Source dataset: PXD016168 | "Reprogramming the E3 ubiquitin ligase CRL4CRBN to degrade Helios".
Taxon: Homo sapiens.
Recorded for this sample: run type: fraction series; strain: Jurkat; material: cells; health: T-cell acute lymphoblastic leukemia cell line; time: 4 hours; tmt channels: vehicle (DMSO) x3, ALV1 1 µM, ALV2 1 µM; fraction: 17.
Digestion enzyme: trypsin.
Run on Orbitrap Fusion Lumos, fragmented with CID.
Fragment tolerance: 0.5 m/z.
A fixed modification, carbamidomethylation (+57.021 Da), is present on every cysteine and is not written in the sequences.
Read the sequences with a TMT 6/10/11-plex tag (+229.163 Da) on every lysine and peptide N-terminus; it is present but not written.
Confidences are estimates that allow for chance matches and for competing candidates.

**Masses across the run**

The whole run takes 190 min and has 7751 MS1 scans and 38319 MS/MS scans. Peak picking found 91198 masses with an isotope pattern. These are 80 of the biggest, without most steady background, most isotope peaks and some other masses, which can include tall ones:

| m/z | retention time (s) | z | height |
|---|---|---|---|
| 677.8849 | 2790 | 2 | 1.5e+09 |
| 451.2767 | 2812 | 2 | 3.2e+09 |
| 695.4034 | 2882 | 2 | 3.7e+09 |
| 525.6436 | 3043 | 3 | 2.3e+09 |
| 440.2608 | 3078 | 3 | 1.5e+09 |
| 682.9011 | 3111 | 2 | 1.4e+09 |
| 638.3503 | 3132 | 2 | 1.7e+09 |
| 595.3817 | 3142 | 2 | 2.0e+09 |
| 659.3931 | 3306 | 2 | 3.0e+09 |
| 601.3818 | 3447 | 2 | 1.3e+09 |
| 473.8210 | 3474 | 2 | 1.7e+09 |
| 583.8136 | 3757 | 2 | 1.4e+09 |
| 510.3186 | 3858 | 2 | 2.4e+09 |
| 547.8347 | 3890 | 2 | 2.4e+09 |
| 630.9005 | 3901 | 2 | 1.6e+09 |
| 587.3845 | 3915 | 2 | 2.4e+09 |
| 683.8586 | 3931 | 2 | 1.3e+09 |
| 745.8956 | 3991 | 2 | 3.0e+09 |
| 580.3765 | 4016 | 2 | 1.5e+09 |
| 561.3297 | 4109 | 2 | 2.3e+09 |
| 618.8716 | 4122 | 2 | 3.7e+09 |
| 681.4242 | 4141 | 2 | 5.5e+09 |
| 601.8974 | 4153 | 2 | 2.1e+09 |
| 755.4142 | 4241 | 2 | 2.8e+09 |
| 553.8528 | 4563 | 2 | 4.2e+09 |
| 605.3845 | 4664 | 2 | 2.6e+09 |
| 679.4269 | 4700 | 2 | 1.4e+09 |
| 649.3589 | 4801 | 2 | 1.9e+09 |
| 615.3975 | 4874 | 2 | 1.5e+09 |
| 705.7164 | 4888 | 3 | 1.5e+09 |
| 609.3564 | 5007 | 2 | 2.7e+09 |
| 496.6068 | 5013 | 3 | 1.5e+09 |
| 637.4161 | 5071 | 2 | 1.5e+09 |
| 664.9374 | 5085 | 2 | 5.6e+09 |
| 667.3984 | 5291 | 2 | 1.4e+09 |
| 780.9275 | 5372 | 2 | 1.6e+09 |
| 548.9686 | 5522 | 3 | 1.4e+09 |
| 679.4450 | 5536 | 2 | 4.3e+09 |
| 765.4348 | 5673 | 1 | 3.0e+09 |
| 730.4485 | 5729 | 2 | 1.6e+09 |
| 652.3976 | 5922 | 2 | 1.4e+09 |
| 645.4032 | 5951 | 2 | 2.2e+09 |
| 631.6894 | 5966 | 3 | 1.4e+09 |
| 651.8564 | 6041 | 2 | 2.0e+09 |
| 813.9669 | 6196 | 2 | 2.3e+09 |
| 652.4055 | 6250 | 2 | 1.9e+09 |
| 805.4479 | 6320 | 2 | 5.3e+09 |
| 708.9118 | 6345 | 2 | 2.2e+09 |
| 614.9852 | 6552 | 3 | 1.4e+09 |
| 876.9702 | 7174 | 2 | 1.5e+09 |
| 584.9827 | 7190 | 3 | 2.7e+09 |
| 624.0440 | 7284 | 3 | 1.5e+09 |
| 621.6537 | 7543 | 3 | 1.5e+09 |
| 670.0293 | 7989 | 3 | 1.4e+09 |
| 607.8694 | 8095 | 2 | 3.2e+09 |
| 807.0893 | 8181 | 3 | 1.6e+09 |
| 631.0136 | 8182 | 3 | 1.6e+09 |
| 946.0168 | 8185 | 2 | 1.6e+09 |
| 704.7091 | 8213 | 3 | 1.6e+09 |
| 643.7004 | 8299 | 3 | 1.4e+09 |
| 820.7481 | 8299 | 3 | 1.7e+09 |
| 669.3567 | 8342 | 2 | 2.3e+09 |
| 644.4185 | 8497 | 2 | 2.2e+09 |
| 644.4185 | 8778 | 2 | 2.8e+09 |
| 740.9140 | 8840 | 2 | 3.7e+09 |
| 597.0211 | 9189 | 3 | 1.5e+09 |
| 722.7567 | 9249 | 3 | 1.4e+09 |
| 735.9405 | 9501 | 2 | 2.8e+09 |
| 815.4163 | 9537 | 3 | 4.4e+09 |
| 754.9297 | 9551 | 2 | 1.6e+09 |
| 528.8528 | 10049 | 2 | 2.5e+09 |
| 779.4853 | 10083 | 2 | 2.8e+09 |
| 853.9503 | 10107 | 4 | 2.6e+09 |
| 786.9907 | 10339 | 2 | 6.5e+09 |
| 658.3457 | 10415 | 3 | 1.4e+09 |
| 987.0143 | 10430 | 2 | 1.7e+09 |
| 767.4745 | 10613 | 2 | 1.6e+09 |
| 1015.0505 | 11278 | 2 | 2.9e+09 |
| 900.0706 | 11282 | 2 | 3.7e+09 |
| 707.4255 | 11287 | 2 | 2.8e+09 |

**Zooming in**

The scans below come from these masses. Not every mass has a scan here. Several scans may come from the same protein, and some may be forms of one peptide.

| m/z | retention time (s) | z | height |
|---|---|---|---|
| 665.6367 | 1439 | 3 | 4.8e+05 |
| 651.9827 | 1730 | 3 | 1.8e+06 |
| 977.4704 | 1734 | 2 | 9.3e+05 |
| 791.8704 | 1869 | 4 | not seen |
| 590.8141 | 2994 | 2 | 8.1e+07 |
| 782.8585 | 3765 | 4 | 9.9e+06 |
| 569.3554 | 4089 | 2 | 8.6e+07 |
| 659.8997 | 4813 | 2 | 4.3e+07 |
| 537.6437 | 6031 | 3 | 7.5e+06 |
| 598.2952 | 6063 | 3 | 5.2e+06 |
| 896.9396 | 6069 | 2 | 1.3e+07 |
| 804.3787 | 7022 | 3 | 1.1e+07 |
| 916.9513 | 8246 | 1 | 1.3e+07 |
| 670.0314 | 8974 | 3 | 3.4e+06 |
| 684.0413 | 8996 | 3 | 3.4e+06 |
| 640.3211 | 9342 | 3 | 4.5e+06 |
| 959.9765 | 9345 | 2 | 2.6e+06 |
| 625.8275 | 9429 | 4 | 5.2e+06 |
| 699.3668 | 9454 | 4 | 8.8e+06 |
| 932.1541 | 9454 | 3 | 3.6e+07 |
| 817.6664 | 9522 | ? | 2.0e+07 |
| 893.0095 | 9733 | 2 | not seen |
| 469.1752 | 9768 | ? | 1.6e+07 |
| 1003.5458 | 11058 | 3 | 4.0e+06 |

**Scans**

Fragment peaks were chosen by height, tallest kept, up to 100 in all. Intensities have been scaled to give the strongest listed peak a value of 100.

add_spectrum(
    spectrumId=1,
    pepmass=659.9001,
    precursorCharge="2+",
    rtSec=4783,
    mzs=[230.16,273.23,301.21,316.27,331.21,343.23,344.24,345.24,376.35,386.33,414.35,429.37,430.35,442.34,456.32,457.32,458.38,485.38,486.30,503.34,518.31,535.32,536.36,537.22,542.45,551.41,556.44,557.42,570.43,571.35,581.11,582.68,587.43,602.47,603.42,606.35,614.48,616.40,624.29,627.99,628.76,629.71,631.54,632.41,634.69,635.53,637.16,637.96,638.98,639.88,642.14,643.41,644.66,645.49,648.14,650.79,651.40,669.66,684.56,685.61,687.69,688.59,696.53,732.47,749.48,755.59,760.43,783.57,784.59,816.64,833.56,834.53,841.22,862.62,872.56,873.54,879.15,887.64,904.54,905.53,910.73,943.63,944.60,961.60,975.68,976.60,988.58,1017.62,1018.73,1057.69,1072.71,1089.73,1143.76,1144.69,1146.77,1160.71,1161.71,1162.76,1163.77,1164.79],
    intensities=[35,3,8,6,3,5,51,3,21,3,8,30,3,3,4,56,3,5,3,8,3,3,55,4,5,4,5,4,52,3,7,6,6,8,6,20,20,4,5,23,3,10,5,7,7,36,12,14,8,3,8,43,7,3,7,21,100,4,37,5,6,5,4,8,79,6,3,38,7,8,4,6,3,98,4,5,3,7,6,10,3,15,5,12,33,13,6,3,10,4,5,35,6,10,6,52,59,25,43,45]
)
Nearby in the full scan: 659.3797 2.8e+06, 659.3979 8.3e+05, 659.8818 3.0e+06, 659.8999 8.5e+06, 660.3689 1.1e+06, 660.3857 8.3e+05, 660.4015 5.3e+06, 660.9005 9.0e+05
Explained peaks:
316.27 a1
344.24 b1
376.35 y1
429.37 a2
457.32 b2
458.38 b2 M+1
536.36 y2
537.22 y2 M+1
542.45 a3
570.43 b3
571.35 b3 M+1
635.53 y3
650.79 precursor-H2O++
684.56 b4
685.61 b4 M+1
732.47 y4-NH3
749.48 y4
755.59 a5
783.57 b5
784.59 b5 M+1
862.62 y5
943.63 b6
944.60 b6 M+1
975.68 y6
976.60 y6 M+1
Candidate: NILNVCK
Reliability: high, 85%
Competing matches: NLLNVCK - very low, 10%
Leucine and isoleucine cannot be told apart here.
Protein: Phosphatidylinositol 4,5-bisphosphate 3-kinase catalytic subunit alpha isoform (PIK3CA, P42336) (or a close relative)

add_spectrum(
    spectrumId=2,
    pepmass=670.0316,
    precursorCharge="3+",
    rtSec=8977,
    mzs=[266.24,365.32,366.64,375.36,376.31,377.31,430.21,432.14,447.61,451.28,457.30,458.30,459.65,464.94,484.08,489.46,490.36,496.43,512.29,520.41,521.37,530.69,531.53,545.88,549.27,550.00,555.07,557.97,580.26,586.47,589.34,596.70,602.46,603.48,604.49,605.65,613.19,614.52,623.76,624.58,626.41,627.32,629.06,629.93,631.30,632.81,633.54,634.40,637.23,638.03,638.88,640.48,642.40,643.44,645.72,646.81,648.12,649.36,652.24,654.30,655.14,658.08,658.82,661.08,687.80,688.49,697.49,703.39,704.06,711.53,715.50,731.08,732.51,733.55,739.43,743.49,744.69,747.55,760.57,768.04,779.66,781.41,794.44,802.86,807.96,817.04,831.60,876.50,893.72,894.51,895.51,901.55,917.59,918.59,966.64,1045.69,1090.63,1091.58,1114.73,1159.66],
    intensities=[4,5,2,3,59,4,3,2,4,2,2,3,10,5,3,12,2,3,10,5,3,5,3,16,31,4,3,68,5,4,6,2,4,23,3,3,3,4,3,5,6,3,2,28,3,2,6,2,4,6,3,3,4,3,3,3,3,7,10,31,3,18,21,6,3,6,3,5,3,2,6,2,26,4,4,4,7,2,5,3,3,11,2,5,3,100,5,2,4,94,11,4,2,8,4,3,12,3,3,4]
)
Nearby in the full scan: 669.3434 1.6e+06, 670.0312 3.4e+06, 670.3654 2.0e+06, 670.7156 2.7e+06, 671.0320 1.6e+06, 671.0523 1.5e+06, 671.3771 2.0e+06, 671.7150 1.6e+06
Explained peaks:
376.31 y1
377.31 y1 M+1
457.30 b3-H3PO4
489.46 y2
490.36 y2 M+1
545.88 b8++
557.97 y8++
603.48 y3
604.49 y3 M+1
629.93 b10-H2O++
652.24 b4
654.30 b11-H3PO4++
732.51 y4
733.55 y4 M+1
781.41 b5
817.04 b13++
831.60 y5
876.50 b6-H2O
894.51 b6
895.51 b6 M+1
918.59 y6
1090.63 b8
1091.58 b8 M+1
1114.73 y8
Candidate: ASS(ph)PELPVSVENIK
Reliability: low, 60%
Competing matches: AS(ph)SPELPVSVENIK - low, 40%
Same sequence; the site is what is uncertain.
Protein: Lethal(3)malignant brain tumor-like protein 2 (L3MBTL2, Q969R5)

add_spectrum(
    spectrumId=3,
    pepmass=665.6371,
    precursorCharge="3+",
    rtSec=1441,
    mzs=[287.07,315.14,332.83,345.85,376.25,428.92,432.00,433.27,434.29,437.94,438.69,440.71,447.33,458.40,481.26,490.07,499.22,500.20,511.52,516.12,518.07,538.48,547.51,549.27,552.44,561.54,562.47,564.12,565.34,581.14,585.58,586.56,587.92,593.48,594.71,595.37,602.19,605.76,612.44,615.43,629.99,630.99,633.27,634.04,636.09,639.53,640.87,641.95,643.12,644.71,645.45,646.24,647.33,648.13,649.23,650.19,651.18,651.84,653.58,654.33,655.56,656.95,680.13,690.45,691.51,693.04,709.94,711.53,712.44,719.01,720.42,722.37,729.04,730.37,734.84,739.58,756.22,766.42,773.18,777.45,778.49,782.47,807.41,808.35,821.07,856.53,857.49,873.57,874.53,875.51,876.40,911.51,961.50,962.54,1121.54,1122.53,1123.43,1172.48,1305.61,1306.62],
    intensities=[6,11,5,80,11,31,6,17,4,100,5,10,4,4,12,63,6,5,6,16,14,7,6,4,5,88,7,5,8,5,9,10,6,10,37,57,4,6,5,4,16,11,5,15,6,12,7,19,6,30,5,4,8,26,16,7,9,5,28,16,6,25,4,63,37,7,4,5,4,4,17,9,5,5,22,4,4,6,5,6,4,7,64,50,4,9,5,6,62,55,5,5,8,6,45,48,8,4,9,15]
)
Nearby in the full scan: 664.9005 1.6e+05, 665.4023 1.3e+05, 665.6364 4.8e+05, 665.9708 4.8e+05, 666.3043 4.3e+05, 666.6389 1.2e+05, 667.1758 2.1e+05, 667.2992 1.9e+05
Explained peaks:
345.85 y4++
376.25 y1
433.27 y2
434.29 y2 M+1
437.94 y6++
481.26 b6++
518.07 y7++
561.54 b7++
593.48 y3
594.71 y9++
647.33 b3
653.58 b9++
690.45 y4
691.51 y4 M+1
777.45 y5
778.49 y5 M+1
807.41 b4
856.53 y6-H2O
874.53 y6
961.50 b6
1121.54 b7
1305.61 b9
Candidate: CQECPGCPSPCGK
Reliability: very high, 99%
Protein: Integrin beta-2 (ITGB2, P05107)

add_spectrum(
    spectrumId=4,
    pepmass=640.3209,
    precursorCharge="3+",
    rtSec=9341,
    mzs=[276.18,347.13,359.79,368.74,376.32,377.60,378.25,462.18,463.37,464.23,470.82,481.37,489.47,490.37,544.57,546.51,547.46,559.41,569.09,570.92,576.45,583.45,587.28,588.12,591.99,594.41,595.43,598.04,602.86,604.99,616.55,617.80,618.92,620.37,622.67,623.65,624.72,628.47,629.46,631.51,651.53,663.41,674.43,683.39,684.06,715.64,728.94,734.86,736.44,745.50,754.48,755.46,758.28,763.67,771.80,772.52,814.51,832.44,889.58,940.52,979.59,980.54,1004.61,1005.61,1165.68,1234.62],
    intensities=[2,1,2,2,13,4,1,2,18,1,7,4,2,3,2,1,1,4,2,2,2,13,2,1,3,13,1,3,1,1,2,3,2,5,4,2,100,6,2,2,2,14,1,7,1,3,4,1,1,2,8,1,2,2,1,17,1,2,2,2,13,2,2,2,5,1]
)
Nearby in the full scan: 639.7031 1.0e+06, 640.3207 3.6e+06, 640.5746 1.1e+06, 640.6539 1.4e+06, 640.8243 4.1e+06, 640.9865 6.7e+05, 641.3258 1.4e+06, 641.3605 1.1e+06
Explained peaks:
376.32 y1
463.37 y2
464.23 y2 M+1
470.82 y5++
481.37 b7-H2O++
490.37 b7++
559.41 b3
583.45 b8++
594.41 y3
595.43 y3 M+1
663.41 b9++
728.94 b10++
754.48 y4
755.46 y4 M+1
772.52 b11++
832.44 b6
979.59 b7
980.54 b7 M+1
1165.68 b8
Candidate: SIEADSFWCMSK
Reliability: very high, 99%
Protein: TBC1 domain family member 22B (TBC1D22B, Q9NU19)

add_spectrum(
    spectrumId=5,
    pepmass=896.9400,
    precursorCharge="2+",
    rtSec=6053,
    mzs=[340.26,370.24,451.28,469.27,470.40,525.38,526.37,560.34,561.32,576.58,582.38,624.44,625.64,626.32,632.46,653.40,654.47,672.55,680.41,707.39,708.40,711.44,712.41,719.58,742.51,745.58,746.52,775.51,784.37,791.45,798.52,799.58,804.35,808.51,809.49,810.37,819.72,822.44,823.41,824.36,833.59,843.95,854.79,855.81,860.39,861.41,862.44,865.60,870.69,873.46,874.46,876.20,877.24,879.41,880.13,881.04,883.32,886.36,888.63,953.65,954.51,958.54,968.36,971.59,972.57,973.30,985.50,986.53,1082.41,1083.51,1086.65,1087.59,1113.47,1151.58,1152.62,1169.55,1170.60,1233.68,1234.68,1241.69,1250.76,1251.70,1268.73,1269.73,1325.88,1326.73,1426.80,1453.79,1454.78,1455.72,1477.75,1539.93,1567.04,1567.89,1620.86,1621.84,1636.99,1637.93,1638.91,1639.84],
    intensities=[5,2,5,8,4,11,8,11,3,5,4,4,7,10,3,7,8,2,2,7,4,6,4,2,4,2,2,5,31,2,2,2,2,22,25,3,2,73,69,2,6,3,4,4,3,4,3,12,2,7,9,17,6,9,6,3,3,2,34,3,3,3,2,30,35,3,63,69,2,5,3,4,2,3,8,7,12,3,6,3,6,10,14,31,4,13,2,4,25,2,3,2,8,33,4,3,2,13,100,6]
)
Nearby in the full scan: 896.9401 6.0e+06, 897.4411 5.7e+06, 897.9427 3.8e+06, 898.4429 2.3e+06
Explained peaks:
340.26 y3
451.28 y4-NH3
525.38 y5
560.34 b3
561.32 b3 M+1
624.44 y6
707.39 b4
708.40 b4 M+1
711.44 y7
791.45 y8-NH3
808.51 y8
822.44 b5
953.65 y9-H2O
971.59 y9
985.50 b6
1086.65 y10
1151.58 b8-H2O
1152.62 b8-NH3
1169.55 b8
1233.68 y11
1250.76 b9-H2O
1251.70 b9-NH3
1268.73 b9
1453.79 b11
1620.86 b13-NH3
1621.84 b13-NH3 M+1
1637.93 b13
Candidate: SNEFDYPSVGQLAH
Reliability: very high, 99%
Protein: Integrin beta-2 (ITGB2, P05107)

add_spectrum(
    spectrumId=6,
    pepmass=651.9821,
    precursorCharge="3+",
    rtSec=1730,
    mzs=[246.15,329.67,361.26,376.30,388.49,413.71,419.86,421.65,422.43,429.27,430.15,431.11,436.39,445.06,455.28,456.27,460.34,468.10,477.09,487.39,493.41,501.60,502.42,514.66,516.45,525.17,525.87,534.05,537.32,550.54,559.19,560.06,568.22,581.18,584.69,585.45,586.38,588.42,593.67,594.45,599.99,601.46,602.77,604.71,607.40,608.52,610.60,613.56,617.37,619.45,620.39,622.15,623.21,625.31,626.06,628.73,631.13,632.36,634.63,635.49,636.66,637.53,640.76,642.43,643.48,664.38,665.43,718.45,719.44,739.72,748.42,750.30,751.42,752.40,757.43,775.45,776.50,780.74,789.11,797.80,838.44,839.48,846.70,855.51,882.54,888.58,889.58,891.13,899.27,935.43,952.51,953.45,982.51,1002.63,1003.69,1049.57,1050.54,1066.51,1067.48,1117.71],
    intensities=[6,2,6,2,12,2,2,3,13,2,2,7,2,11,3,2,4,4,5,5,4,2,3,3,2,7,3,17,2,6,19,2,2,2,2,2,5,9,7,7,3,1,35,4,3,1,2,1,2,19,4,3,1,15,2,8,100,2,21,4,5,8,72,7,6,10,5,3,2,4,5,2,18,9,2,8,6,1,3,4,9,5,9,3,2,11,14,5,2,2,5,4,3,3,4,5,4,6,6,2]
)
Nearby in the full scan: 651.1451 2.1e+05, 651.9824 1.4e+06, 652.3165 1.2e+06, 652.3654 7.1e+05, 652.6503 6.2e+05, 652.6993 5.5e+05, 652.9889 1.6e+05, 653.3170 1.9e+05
Explained peaks:
246.15 y2
361.26 y3
388.49 b5++
460.34 y4
534.05 y10++
559.19 b8++
586.38 b3-H2O
602.77 b9++
607.40 y5
608.52 y5 M+1
664.38 y6
718.45 b4
719.44 b4 M+1
751.42 y7
752.40 y7 M+1
757.43 b5-H2O
775.45 b5
838.44 y8
839.48 y8 M+1
888.58 b6
952.51 y9
953.45 y9 M+1
1002.63 b7
1066.51 y10
Candidate: INM(ox)NGINNSSGM(ox)VDAR
Reliability: very high, 99%
Protein: Ubiquitin-conjugating enzyme E2 variant 2 (UBE2V2, Q15819)

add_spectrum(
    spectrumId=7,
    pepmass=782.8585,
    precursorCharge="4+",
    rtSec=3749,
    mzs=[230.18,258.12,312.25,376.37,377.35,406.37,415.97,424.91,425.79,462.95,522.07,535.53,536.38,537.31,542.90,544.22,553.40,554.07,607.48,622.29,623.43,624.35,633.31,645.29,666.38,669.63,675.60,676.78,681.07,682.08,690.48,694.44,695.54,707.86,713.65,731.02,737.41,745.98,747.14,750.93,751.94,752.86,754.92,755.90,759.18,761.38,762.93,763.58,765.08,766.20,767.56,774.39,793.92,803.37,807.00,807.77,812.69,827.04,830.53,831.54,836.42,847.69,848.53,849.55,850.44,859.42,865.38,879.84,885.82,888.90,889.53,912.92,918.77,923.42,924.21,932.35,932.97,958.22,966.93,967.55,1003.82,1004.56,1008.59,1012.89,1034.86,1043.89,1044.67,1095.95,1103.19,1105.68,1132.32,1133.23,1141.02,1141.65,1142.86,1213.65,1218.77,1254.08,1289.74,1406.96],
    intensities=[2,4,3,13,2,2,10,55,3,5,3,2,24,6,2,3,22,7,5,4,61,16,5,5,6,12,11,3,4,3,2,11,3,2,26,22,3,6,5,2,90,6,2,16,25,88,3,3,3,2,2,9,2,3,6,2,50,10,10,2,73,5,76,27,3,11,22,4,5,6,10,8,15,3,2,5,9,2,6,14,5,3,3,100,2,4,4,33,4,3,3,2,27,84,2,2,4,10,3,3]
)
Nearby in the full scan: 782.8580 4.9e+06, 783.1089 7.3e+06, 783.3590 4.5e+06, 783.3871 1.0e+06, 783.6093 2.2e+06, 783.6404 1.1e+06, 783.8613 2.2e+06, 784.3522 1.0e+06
Explained peaks:
312.25 y3++
376.37 y1
377.35 y1 M+1
424.91 y6++
536.38 y2
537.31 y2 M+1
553.40 b3
623.43 y3
624.35 y3 M+1
675.60 b14+++
694.44 y4
695.54 y4 M+1
759.18 b10++
761.38 b16+++
812.69 b18+++
830.53 y6-H2O
836.42 b19+++
848.53 y6
849.55 y6 M+1
865.38 b20+++
918.77 b21+++
1008.59 y7
1012.89 b14++
1103.19 y16++
1105.68 y8
1141.02 b16++
1213.65 b8
Candidate: ADHEELCEFRPYSCPCPGASCK
Reliability: very high, 99%
Protein: E3 ubiquitin-protein ligase SIAH1 (SIAH1, Q8IUQ4)

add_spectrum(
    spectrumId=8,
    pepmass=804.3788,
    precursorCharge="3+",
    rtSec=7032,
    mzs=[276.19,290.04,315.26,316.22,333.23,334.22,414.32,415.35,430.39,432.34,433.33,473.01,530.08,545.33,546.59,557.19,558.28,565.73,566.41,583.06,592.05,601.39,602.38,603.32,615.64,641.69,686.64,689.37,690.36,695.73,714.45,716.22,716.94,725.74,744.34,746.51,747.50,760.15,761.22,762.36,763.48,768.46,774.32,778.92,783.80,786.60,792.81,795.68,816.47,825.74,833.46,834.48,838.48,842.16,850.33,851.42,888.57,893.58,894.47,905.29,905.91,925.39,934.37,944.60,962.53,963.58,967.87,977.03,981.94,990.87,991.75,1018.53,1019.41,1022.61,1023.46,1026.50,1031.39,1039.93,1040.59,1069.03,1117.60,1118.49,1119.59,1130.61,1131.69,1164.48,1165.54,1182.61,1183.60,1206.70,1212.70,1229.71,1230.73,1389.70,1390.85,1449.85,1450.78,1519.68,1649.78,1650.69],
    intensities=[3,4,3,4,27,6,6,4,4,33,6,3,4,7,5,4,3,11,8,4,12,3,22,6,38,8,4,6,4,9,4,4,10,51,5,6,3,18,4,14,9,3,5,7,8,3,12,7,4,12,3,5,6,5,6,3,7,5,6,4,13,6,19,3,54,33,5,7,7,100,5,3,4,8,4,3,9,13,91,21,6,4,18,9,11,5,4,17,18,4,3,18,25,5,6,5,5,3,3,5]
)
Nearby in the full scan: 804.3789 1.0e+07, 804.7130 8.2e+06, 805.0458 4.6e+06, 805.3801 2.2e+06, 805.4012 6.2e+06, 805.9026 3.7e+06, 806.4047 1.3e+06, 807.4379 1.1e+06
Explained peaks:
276.19 y2
315.26 y3-H2O
316.22 y3-NH3
333.23 y3
414.32 y4-H2O
430.39 b2
432.34 y4
433.33 y4 M+1
565.73 b10++
592.05 y10++
602.38 y6 or b4
615.64 b11++
689.37 b5
695.73 b12++
725.74 y13++
746.51 b6
747.50 b6 M+1
760.15 b13++
762.36 y7
763.48 y7 M+1
825.74 b14++
893.58 y8
934.37 y18++ or b16++
944.60 b8-H2O
962.53 b8
963.58 b8 M+1
990.87 b17++
1022.61 y9
1023.46 y9 M+1
1039.93 b18++
1130.61 b10
1182.61 y10
1229.71 b11
1389.70 b12
1449.85 y13
1450.78 y13 M+1
1649.78 b14
Candidate: SLDGSGSEPAVCEMCGIVGTR
Reliability: very high, 99%
Protein: Lethal(3)malignant brain tumor-like protein 2 (L3MBTL2, Q969R5)

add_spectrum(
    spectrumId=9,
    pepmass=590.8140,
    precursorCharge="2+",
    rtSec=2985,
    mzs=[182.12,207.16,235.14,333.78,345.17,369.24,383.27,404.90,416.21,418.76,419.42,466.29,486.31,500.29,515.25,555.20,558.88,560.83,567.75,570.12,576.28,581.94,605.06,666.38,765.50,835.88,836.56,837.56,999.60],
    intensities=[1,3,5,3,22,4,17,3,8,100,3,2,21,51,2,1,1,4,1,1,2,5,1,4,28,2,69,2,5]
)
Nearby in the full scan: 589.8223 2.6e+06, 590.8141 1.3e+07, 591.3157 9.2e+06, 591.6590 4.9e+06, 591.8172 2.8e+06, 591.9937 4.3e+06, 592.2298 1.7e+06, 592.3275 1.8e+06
Explained peaks:
182.12 y1
333.78 b4++
345.17 y2
383.27 b5++
416.21 y3
418.76 b6++
466.29 b2
500.29 b7++
581.94 precursor-H2O++
666.38 b4
765.50 b5
836.56 b6
837.56 b6 M+1
999.60 b7
Candidate: HVEAVAYY
Reliability: very high, 99%
Protein: Small glutamine-rich tetratricopeptide repeat-containing protein alpha (SGTA, O43765)

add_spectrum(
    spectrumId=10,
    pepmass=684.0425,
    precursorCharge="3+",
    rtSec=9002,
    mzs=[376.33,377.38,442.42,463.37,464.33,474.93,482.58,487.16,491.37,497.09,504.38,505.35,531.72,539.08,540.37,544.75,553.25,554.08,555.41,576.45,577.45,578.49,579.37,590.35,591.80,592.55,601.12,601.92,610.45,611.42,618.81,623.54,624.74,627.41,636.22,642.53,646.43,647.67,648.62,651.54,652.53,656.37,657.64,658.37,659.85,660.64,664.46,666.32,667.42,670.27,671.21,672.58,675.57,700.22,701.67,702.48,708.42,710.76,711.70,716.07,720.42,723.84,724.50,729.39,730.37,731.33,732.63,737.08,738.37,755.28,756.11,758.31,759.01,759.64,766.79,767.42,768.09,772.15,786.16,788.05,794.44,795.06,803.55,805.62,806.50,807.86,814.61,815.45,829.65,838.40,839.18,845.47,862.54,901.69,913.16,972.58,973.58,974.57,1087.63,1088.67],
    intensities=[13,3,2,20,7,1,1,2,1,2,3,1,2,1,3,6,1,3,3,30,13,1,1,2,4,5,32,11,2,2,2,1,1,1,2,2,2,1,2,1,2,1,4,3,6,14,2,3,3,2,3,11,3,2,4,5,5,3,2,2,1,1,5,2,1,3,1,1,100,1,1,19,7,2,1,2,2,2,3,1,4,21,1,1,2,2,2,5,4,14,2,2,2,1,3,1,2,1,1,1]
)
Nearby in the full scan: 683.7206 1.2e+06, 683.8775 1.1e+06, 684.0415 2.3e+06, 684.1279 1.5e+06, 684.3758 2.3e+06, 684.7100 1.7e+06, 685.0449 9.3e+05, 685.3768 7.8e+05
Explained peaks:
376.33 y1
377.38 y1 M+1
463.37 y2
464.33 y2 M+1
555.41 b3
576.45 y3
577.45 y3 M+1
672.58 b10-H2O++ or y4-NH3
838.40 b13++
Candidate: LVIECGADCNILSK
Reliability: high, 90%
Protein: M-phase phosphoprotein 8 (MPHOSPH8, Q99549)

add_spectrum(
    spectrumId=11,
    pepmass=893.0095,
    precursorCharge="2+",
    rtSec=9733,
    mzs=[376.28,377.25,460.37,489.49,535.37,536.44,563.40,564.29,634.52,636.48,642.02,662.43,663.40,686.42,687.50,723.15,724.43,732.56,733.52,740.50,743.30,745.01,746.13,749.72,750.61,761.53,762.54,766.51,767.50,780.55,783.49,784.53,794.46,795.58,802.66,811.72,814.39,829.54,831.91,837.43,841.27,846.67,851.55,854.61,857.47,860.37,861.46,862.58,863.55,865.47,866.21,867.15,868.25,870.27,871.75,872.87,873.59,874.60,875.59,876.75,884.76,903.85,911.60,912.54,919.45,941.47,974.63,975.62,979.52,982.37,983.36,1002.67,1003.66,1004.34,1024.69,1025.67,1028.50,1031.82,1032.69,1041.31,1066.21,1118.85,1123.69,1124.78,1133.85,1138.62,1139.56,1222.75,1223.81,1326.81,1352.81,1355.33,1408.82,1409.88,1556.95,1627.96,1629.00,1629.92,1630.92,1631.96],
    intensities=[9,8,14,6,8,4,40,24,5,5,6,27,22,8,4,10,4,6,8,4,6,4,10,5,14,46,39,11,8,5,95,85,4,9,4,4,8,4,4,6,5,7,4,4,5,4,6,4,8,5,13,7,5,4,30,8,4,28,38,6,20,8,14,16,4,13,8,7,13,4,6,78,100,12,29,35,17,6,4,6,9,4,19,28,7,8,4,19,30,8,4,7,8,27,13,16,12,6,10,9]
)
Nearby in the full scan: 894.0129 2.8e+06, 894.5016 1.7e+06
Explained peaks:
460.37 y4
535.37 a3
563.40 b3
634.52 a4
662.43 b4
686.42 y6
687.50 y6 M+1
733.52 a5
761.53 b5
766.51 y7-NH3
783.49 y7
846.67 a6
874.60 b6
911.60 y8
974.63 a7
1002.67 b7
1024.69 y9
1123.69 y10
1222.75 y11
1408.82 y13
Candidate: FGEVVLQPPELTAR
Reliability: very high, 99%
Protein: Coiled-coil domain-containing protein 137 (CCDC137, Q6PK04)

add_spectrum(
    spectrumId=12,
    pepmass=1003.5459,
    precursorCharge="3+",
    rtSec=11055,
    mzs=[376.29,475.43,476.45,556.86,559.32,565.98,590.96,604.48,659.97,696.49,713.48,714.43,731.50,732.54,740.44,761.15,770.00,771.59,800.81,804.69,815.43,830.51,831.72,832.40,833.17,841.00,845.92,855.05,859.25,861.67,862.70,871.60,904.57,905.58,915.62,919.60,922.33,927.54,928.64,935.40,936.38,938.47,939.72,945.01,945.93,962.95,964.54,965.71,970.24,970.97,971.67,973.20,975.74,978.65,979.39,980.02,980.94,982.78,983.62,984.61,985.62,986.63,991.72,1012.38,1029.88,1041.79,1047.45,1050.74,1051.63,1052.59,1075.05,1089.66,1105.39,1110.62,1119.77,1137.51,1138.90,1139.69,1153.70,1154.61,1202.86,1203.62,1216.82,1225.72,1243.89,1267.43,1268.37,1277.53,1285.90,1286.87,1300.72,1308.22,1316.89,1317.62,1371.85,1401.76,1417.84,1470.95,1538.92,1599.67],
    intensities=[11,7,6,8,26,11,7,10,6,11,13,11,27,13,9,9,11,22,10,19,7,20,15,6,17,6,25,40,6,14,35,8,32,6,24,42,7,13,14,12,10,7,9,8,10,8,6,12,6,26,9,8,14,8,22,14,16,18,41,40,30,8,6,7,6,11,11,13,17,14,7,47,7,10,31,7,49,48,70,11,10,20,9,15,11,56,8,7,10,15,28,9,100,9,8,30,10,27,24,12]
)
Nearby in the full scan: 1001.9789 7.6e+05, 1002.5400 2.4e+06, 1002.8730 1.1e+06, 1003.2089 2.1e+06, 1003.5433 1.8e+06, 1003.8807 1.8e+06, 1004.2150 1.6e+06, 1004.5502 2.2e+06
Explained peaks:
559.32 y5
713.48 b5
770.00 y14++
771.59 y7
804.69 b13++
855.05 b14++
915.62 b7
919.60 b15-H2O++
927.54 y9
928.64 b15++
1041.79 b17++
1105.39 y20++
1110.62 b19-H2O++
1119.77 b19++
1153.70 y11
1154.61 y11 M+1
1216.82 b21-H2O++
1225.72 b21++ or b10-H2O
1243.89 b10
1300.72 y12
1371.85 b11
1401.76 y13
1417.84 b25++
1470.95 b12
1538.92 y14
Candidate: LVTAVSN(deam)NTIQVHTFPEGVPDGILTR
Reliability: high, 95%
Protein: WD repeat and HMG-box DNA-binding protein 1 (WDHD1, O75717)

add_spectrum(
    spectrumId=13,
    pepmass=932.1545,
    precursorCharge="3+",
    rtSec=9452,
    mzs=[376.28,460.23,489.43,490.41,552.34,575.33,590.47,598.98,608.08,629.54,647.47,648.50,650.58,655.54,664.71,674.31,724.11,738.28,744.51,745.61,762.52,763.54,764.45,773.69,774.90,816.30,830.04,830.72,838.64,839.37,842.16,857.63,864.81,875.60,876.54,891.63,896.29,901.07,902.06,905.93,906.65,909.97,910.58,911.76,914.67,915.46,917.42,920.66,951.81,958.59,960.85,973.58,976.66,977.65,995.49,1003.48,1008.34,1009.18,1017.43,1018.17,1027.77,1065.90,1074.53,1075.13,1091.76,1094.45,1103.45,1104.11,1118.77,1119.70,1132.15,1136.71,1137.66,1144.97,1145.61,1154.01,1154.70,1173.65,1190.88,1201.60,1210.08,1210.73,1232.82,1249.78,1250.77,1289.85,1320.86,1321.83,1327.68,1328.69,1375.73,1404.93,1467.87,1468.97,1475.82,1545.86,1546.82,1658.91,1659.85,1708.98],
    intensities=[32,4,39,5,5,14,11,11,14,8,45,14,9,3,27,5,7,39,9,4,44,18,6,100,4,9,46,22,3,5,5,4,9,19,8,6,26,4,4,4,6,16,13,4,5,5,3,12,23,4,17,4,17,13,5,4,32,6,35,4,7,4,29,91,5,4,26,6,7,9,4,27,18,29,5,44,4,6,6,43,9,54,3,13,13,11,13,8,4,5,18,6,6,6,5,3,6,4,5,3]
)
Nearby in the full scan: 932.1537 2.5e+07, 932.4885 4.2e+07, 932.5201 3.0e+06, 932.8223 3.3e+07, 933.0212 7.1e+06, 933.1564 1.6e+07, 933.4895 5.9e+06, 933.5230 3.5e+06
Explained peaks:
376.28 y1
489.43 y2
490.41 y2 M+1
552.34 b3
590.47 y3
598.98 b11-H2O++
608.08 b11++
629.54 y4-H2O
647.47 y4
648.50 y4 M+1
664.71 b12++
738.28 b13++
744.51 y5-H2O
745.61 y5-H2O M+1
762.52 y5
763.54 y5 M+1
773.69 b14++
830.04 b15++
839.37 b6
857.63 y6-H2O
875.60 y6
876.54 y6 M+1
891.63 y15++
909.97 b16++
958.59 y7-H2O
960.85 b17++
976.66 y7
977.65 y7 M+1
995.49 b8-H2O
1008.34 b18-H2O++
1017.43 b18++
1074.53 b19++
1103.45 b20++
1119.70 y8-NH3
1136.71 y8
1137.66 y8 M+1
1154.01 b21++
1190.88 y21++
1210.08 b22++ or y22-H2O++
1232.82 y9-NH3
1249.78 y9
1320.86 y10
1321.83 y10 M+1
1327.68 b12
1328.69 b12 M+1
1467.87 y11
1468.97 y11 M+1
1545.86 b14
1658.91 b15
1659.85 b15 M+1
Candidate: QGHGTESSGSGLFALCTLDGTLK
Reliability: very high, 99%
Protein: KICSTOR complex protein ITFG2 (ITFG2, Q969R8)

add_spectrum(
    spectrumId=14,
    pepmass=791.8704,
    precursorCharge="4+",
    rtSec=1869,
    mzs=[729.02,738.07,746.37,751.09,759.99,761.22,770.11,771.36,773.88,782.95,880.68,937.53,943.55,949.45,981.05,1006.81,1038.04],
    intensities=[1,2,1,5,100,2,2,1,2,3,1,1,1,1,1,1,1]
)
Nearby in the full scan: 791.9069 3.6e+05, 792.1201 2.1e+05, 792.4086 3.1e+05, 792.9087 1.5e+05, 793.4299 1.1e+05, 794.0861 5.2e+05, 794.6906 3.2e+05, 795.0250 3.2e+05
Explained peaks:
759.99 b12++
Candidate: DAVQQDGFNSLNTAHATENHGTGNHTAQ
Reliability: high, 90%
Protein: Serine/threonine-protein phosphatase 2B catalytic subunit beta isoform (PPP3CB, P16298)

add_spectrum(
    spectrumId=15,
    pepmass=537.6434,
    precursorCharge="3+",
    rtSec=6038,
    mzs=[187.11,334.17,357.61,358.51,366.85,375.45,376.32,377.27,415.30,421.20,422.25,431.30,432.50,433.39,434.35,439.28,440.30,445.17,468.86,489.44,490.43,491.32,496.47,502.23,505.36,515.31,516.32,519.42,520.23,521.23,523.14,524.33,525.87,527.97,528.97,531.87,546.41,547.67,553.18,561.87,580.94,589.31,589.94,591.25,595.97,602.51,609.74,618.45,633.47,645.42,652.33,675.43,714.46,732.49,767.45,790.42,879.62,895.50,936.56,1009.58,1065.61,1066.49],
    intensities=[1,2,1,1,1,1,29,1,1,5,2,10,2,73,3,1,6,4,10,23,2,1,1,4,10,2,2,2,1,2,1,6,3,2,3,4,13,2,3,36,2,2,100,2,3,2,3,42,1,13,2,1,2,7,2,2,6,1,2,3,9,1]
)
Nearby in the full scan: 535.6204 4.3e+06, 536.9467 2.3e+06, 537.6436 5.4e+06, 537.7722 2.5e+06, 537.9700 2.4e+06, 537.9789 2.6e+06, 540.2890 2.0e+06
Explained peaks:
376.32 y1
377.27 y1 M+1
431.30 b7-H2O++ or y6-H2O++
433.39 y2
434.35 y2 M+1
468.86 b8++
531.87 precursor-H2O+++
546.41 y3 or b4
580.94 b10-H2O++
589.94 b10++
618.45 b11++
645.42 b5
936.56 b8
1065.61 b9 or y8
Candidate: GSATVSFGELGK
Reliability: very high, 99%
Protein: Arginine-hydroxylase NDUFAF5, mitochondrial (NDUFAF5, Q5TEU4)

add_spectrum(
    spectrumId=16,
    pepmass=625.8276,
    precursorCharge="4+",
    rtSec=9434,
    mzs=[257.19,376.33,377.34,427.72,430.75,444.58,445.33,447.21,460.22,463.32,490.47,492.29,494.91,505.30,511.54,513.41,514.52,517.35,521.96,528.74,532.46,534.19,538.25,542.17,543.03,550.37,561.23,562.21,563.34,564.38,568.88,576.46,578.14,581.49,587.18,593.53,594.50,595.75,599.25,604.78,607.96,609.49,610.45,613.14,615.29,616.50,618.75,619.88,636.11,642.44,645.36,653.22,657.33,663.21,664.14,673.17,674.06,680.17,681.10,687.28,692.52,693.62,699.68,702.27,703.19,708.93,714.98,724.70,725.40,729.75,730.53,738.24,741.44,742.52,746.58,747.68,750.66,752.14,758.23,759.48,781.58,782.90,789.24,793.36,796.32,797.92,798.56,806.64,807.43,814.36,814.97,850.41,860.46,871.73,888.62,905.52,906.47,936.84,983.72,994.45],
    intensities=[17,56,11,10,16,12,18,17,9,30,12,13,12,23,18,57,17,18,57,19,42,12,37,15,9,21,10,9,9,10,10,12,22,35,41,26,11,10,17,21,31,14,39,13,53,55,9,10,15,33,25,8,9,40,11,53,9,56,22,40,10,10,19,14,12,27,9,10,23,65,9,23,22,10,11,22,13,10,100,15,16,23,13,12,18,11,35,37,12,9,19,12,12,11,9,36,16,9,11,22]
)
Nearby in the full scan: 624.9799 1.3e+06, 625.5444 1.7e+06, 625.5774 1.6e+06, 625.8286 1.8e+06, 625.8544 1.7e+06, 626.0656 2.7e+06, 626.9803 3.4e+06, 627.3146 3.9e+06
Explained peaks:
376.33 y1
377.34 y1 M+1
460.22 b2
513.41 y2
514.52 y2 M+1
517.35 b3
521.96 b7++
532.46 y11+++
538.25 b12+++
581.49 y12+++
587.18 b13+++
615.29 y8++
636.11 b9++
645.36 b4
663.21 b15+++
673.17 y9++
729.75 y10++
741.44 y4
742.52 y4 M+1
806.64 b12++
888.62 y5
905.52 b6
906.47 b6 M+1
Candidate: DDGQLFHIDFGHFLDHK at M+1
Reliability: very high, 99%
Protein: Phosphatidylinositol 4,5-bisphosphate 3-kinase catalytic subunit alpha isoform (PIK3CA, P42336)

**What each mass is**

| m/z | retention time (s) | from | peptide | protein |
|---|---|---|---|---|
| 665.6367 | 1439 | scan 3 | CQECPGCPSPCGK | ITGB2 |
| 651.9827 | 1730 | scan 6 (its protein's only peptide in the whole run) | INM(ox)NGINNSSGM(ox)VDAR | UBE2V2 (rests on one peptide) |
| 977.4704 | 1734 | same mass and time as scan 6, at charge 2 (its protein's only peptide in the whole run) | INM(ox)NGINNSSGM(ox)VDAR | UBE2V2 (rests on one peptide) |
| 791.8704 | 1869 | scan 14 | DAVQQDGFNSLNTAHATENHGTGNHTAQ | PPP3CB |
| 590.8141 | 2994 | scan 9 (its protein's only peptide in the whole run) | HVEAVAYY | SGTA (rests on one peptide) |
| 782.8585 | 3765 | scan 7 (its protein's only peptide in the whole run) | ADHEELCEFRPYSCPCPGASCK | SIAH1 (rests on one peptide) |
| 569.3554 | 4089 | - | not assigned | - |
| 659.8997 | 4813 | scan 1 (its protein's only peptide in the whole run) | NILNVCK | PIK3CA (or a close relative) (rests on one peptide) |
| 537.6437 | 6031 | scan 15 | GSATVSFGELGK | NDUFAF5 |
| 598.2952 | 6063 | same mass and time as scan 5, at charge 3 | SNEFDYPSVGQLAH | ITGB2 |
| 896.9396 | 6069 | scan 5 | SNEFDYPSVGQLAH | ITGB2 |
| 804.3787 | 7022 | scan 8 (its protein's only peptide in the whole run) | SLDGSGSEPAVCEMCGIVGTR | L3MBTL2 (rests on one peptide) |
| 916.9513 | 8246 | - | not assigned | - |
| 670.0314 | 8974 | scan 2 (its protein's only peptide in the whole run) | ASS(ph)PELPVSVENIK (site uncertain) | L3MBTL2 (rests on one peptide) |
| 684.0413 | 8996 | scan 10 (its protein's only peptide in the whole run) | LVIECGADCNILSK | MPHOSPH8 (rests on one peptide) |
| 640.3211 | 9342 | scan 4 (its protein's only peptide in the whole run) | SIEADSFWCMSK | TBC1D22B (rests on one peptide) |
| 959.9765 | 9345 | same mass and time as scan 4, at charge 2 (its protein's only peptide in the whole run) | SIEADSFWCMSK | TBC1D22B (rests on one peptide) |
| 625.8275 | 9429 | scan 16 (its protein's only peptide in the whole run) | DDGQLFHIDFGHFLDHK at M+1 | PIK3CA (rests on one peptide) |
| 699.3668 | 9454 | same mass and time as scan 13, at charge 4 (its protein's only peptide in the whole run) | QGHGTESSGSGLFALCTLDGTLK | ITFG2 (rests on one peptide) |
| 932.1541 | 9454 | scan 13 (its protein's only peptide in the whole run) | QGHGTESSGSGLFALCTLDGTLK | ITFG2 (rests on one peptide) |
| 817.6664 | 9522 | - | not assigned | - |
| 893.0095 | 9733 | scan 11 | FGEVVLQPPELTAR | CCDC137 |
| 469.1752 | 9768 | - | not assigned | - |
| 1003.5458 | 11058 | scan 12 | LVTAVSN(deam)NTIQVHTFPEGVPDGILTR | WDHD1 |

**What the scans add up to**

- Scans 1 and 16: 2 peptides of Phosphatidylinositol 4,5-bisphosphate 3-kinase catalytic subunit alpha isoform (PIK3CA, P42336). These scans cover residues 142-148 and 925-941 of its 1068 residues. 1 of the peptides could also come from a close relative.
- Scans 2 and 8: 2 peptides of Lethal(3)malignant brain tumor-like protein 2 (L3MBTL2, Q969R5). These scans cover residues 79-99 and 687-700 of its 705 residues.
- Scans 3 and 5: 2 peptides of Integrin beta-2 (ITGB2, P05107). These scans cover residues 296-309 and 612-624 of its 769 residues.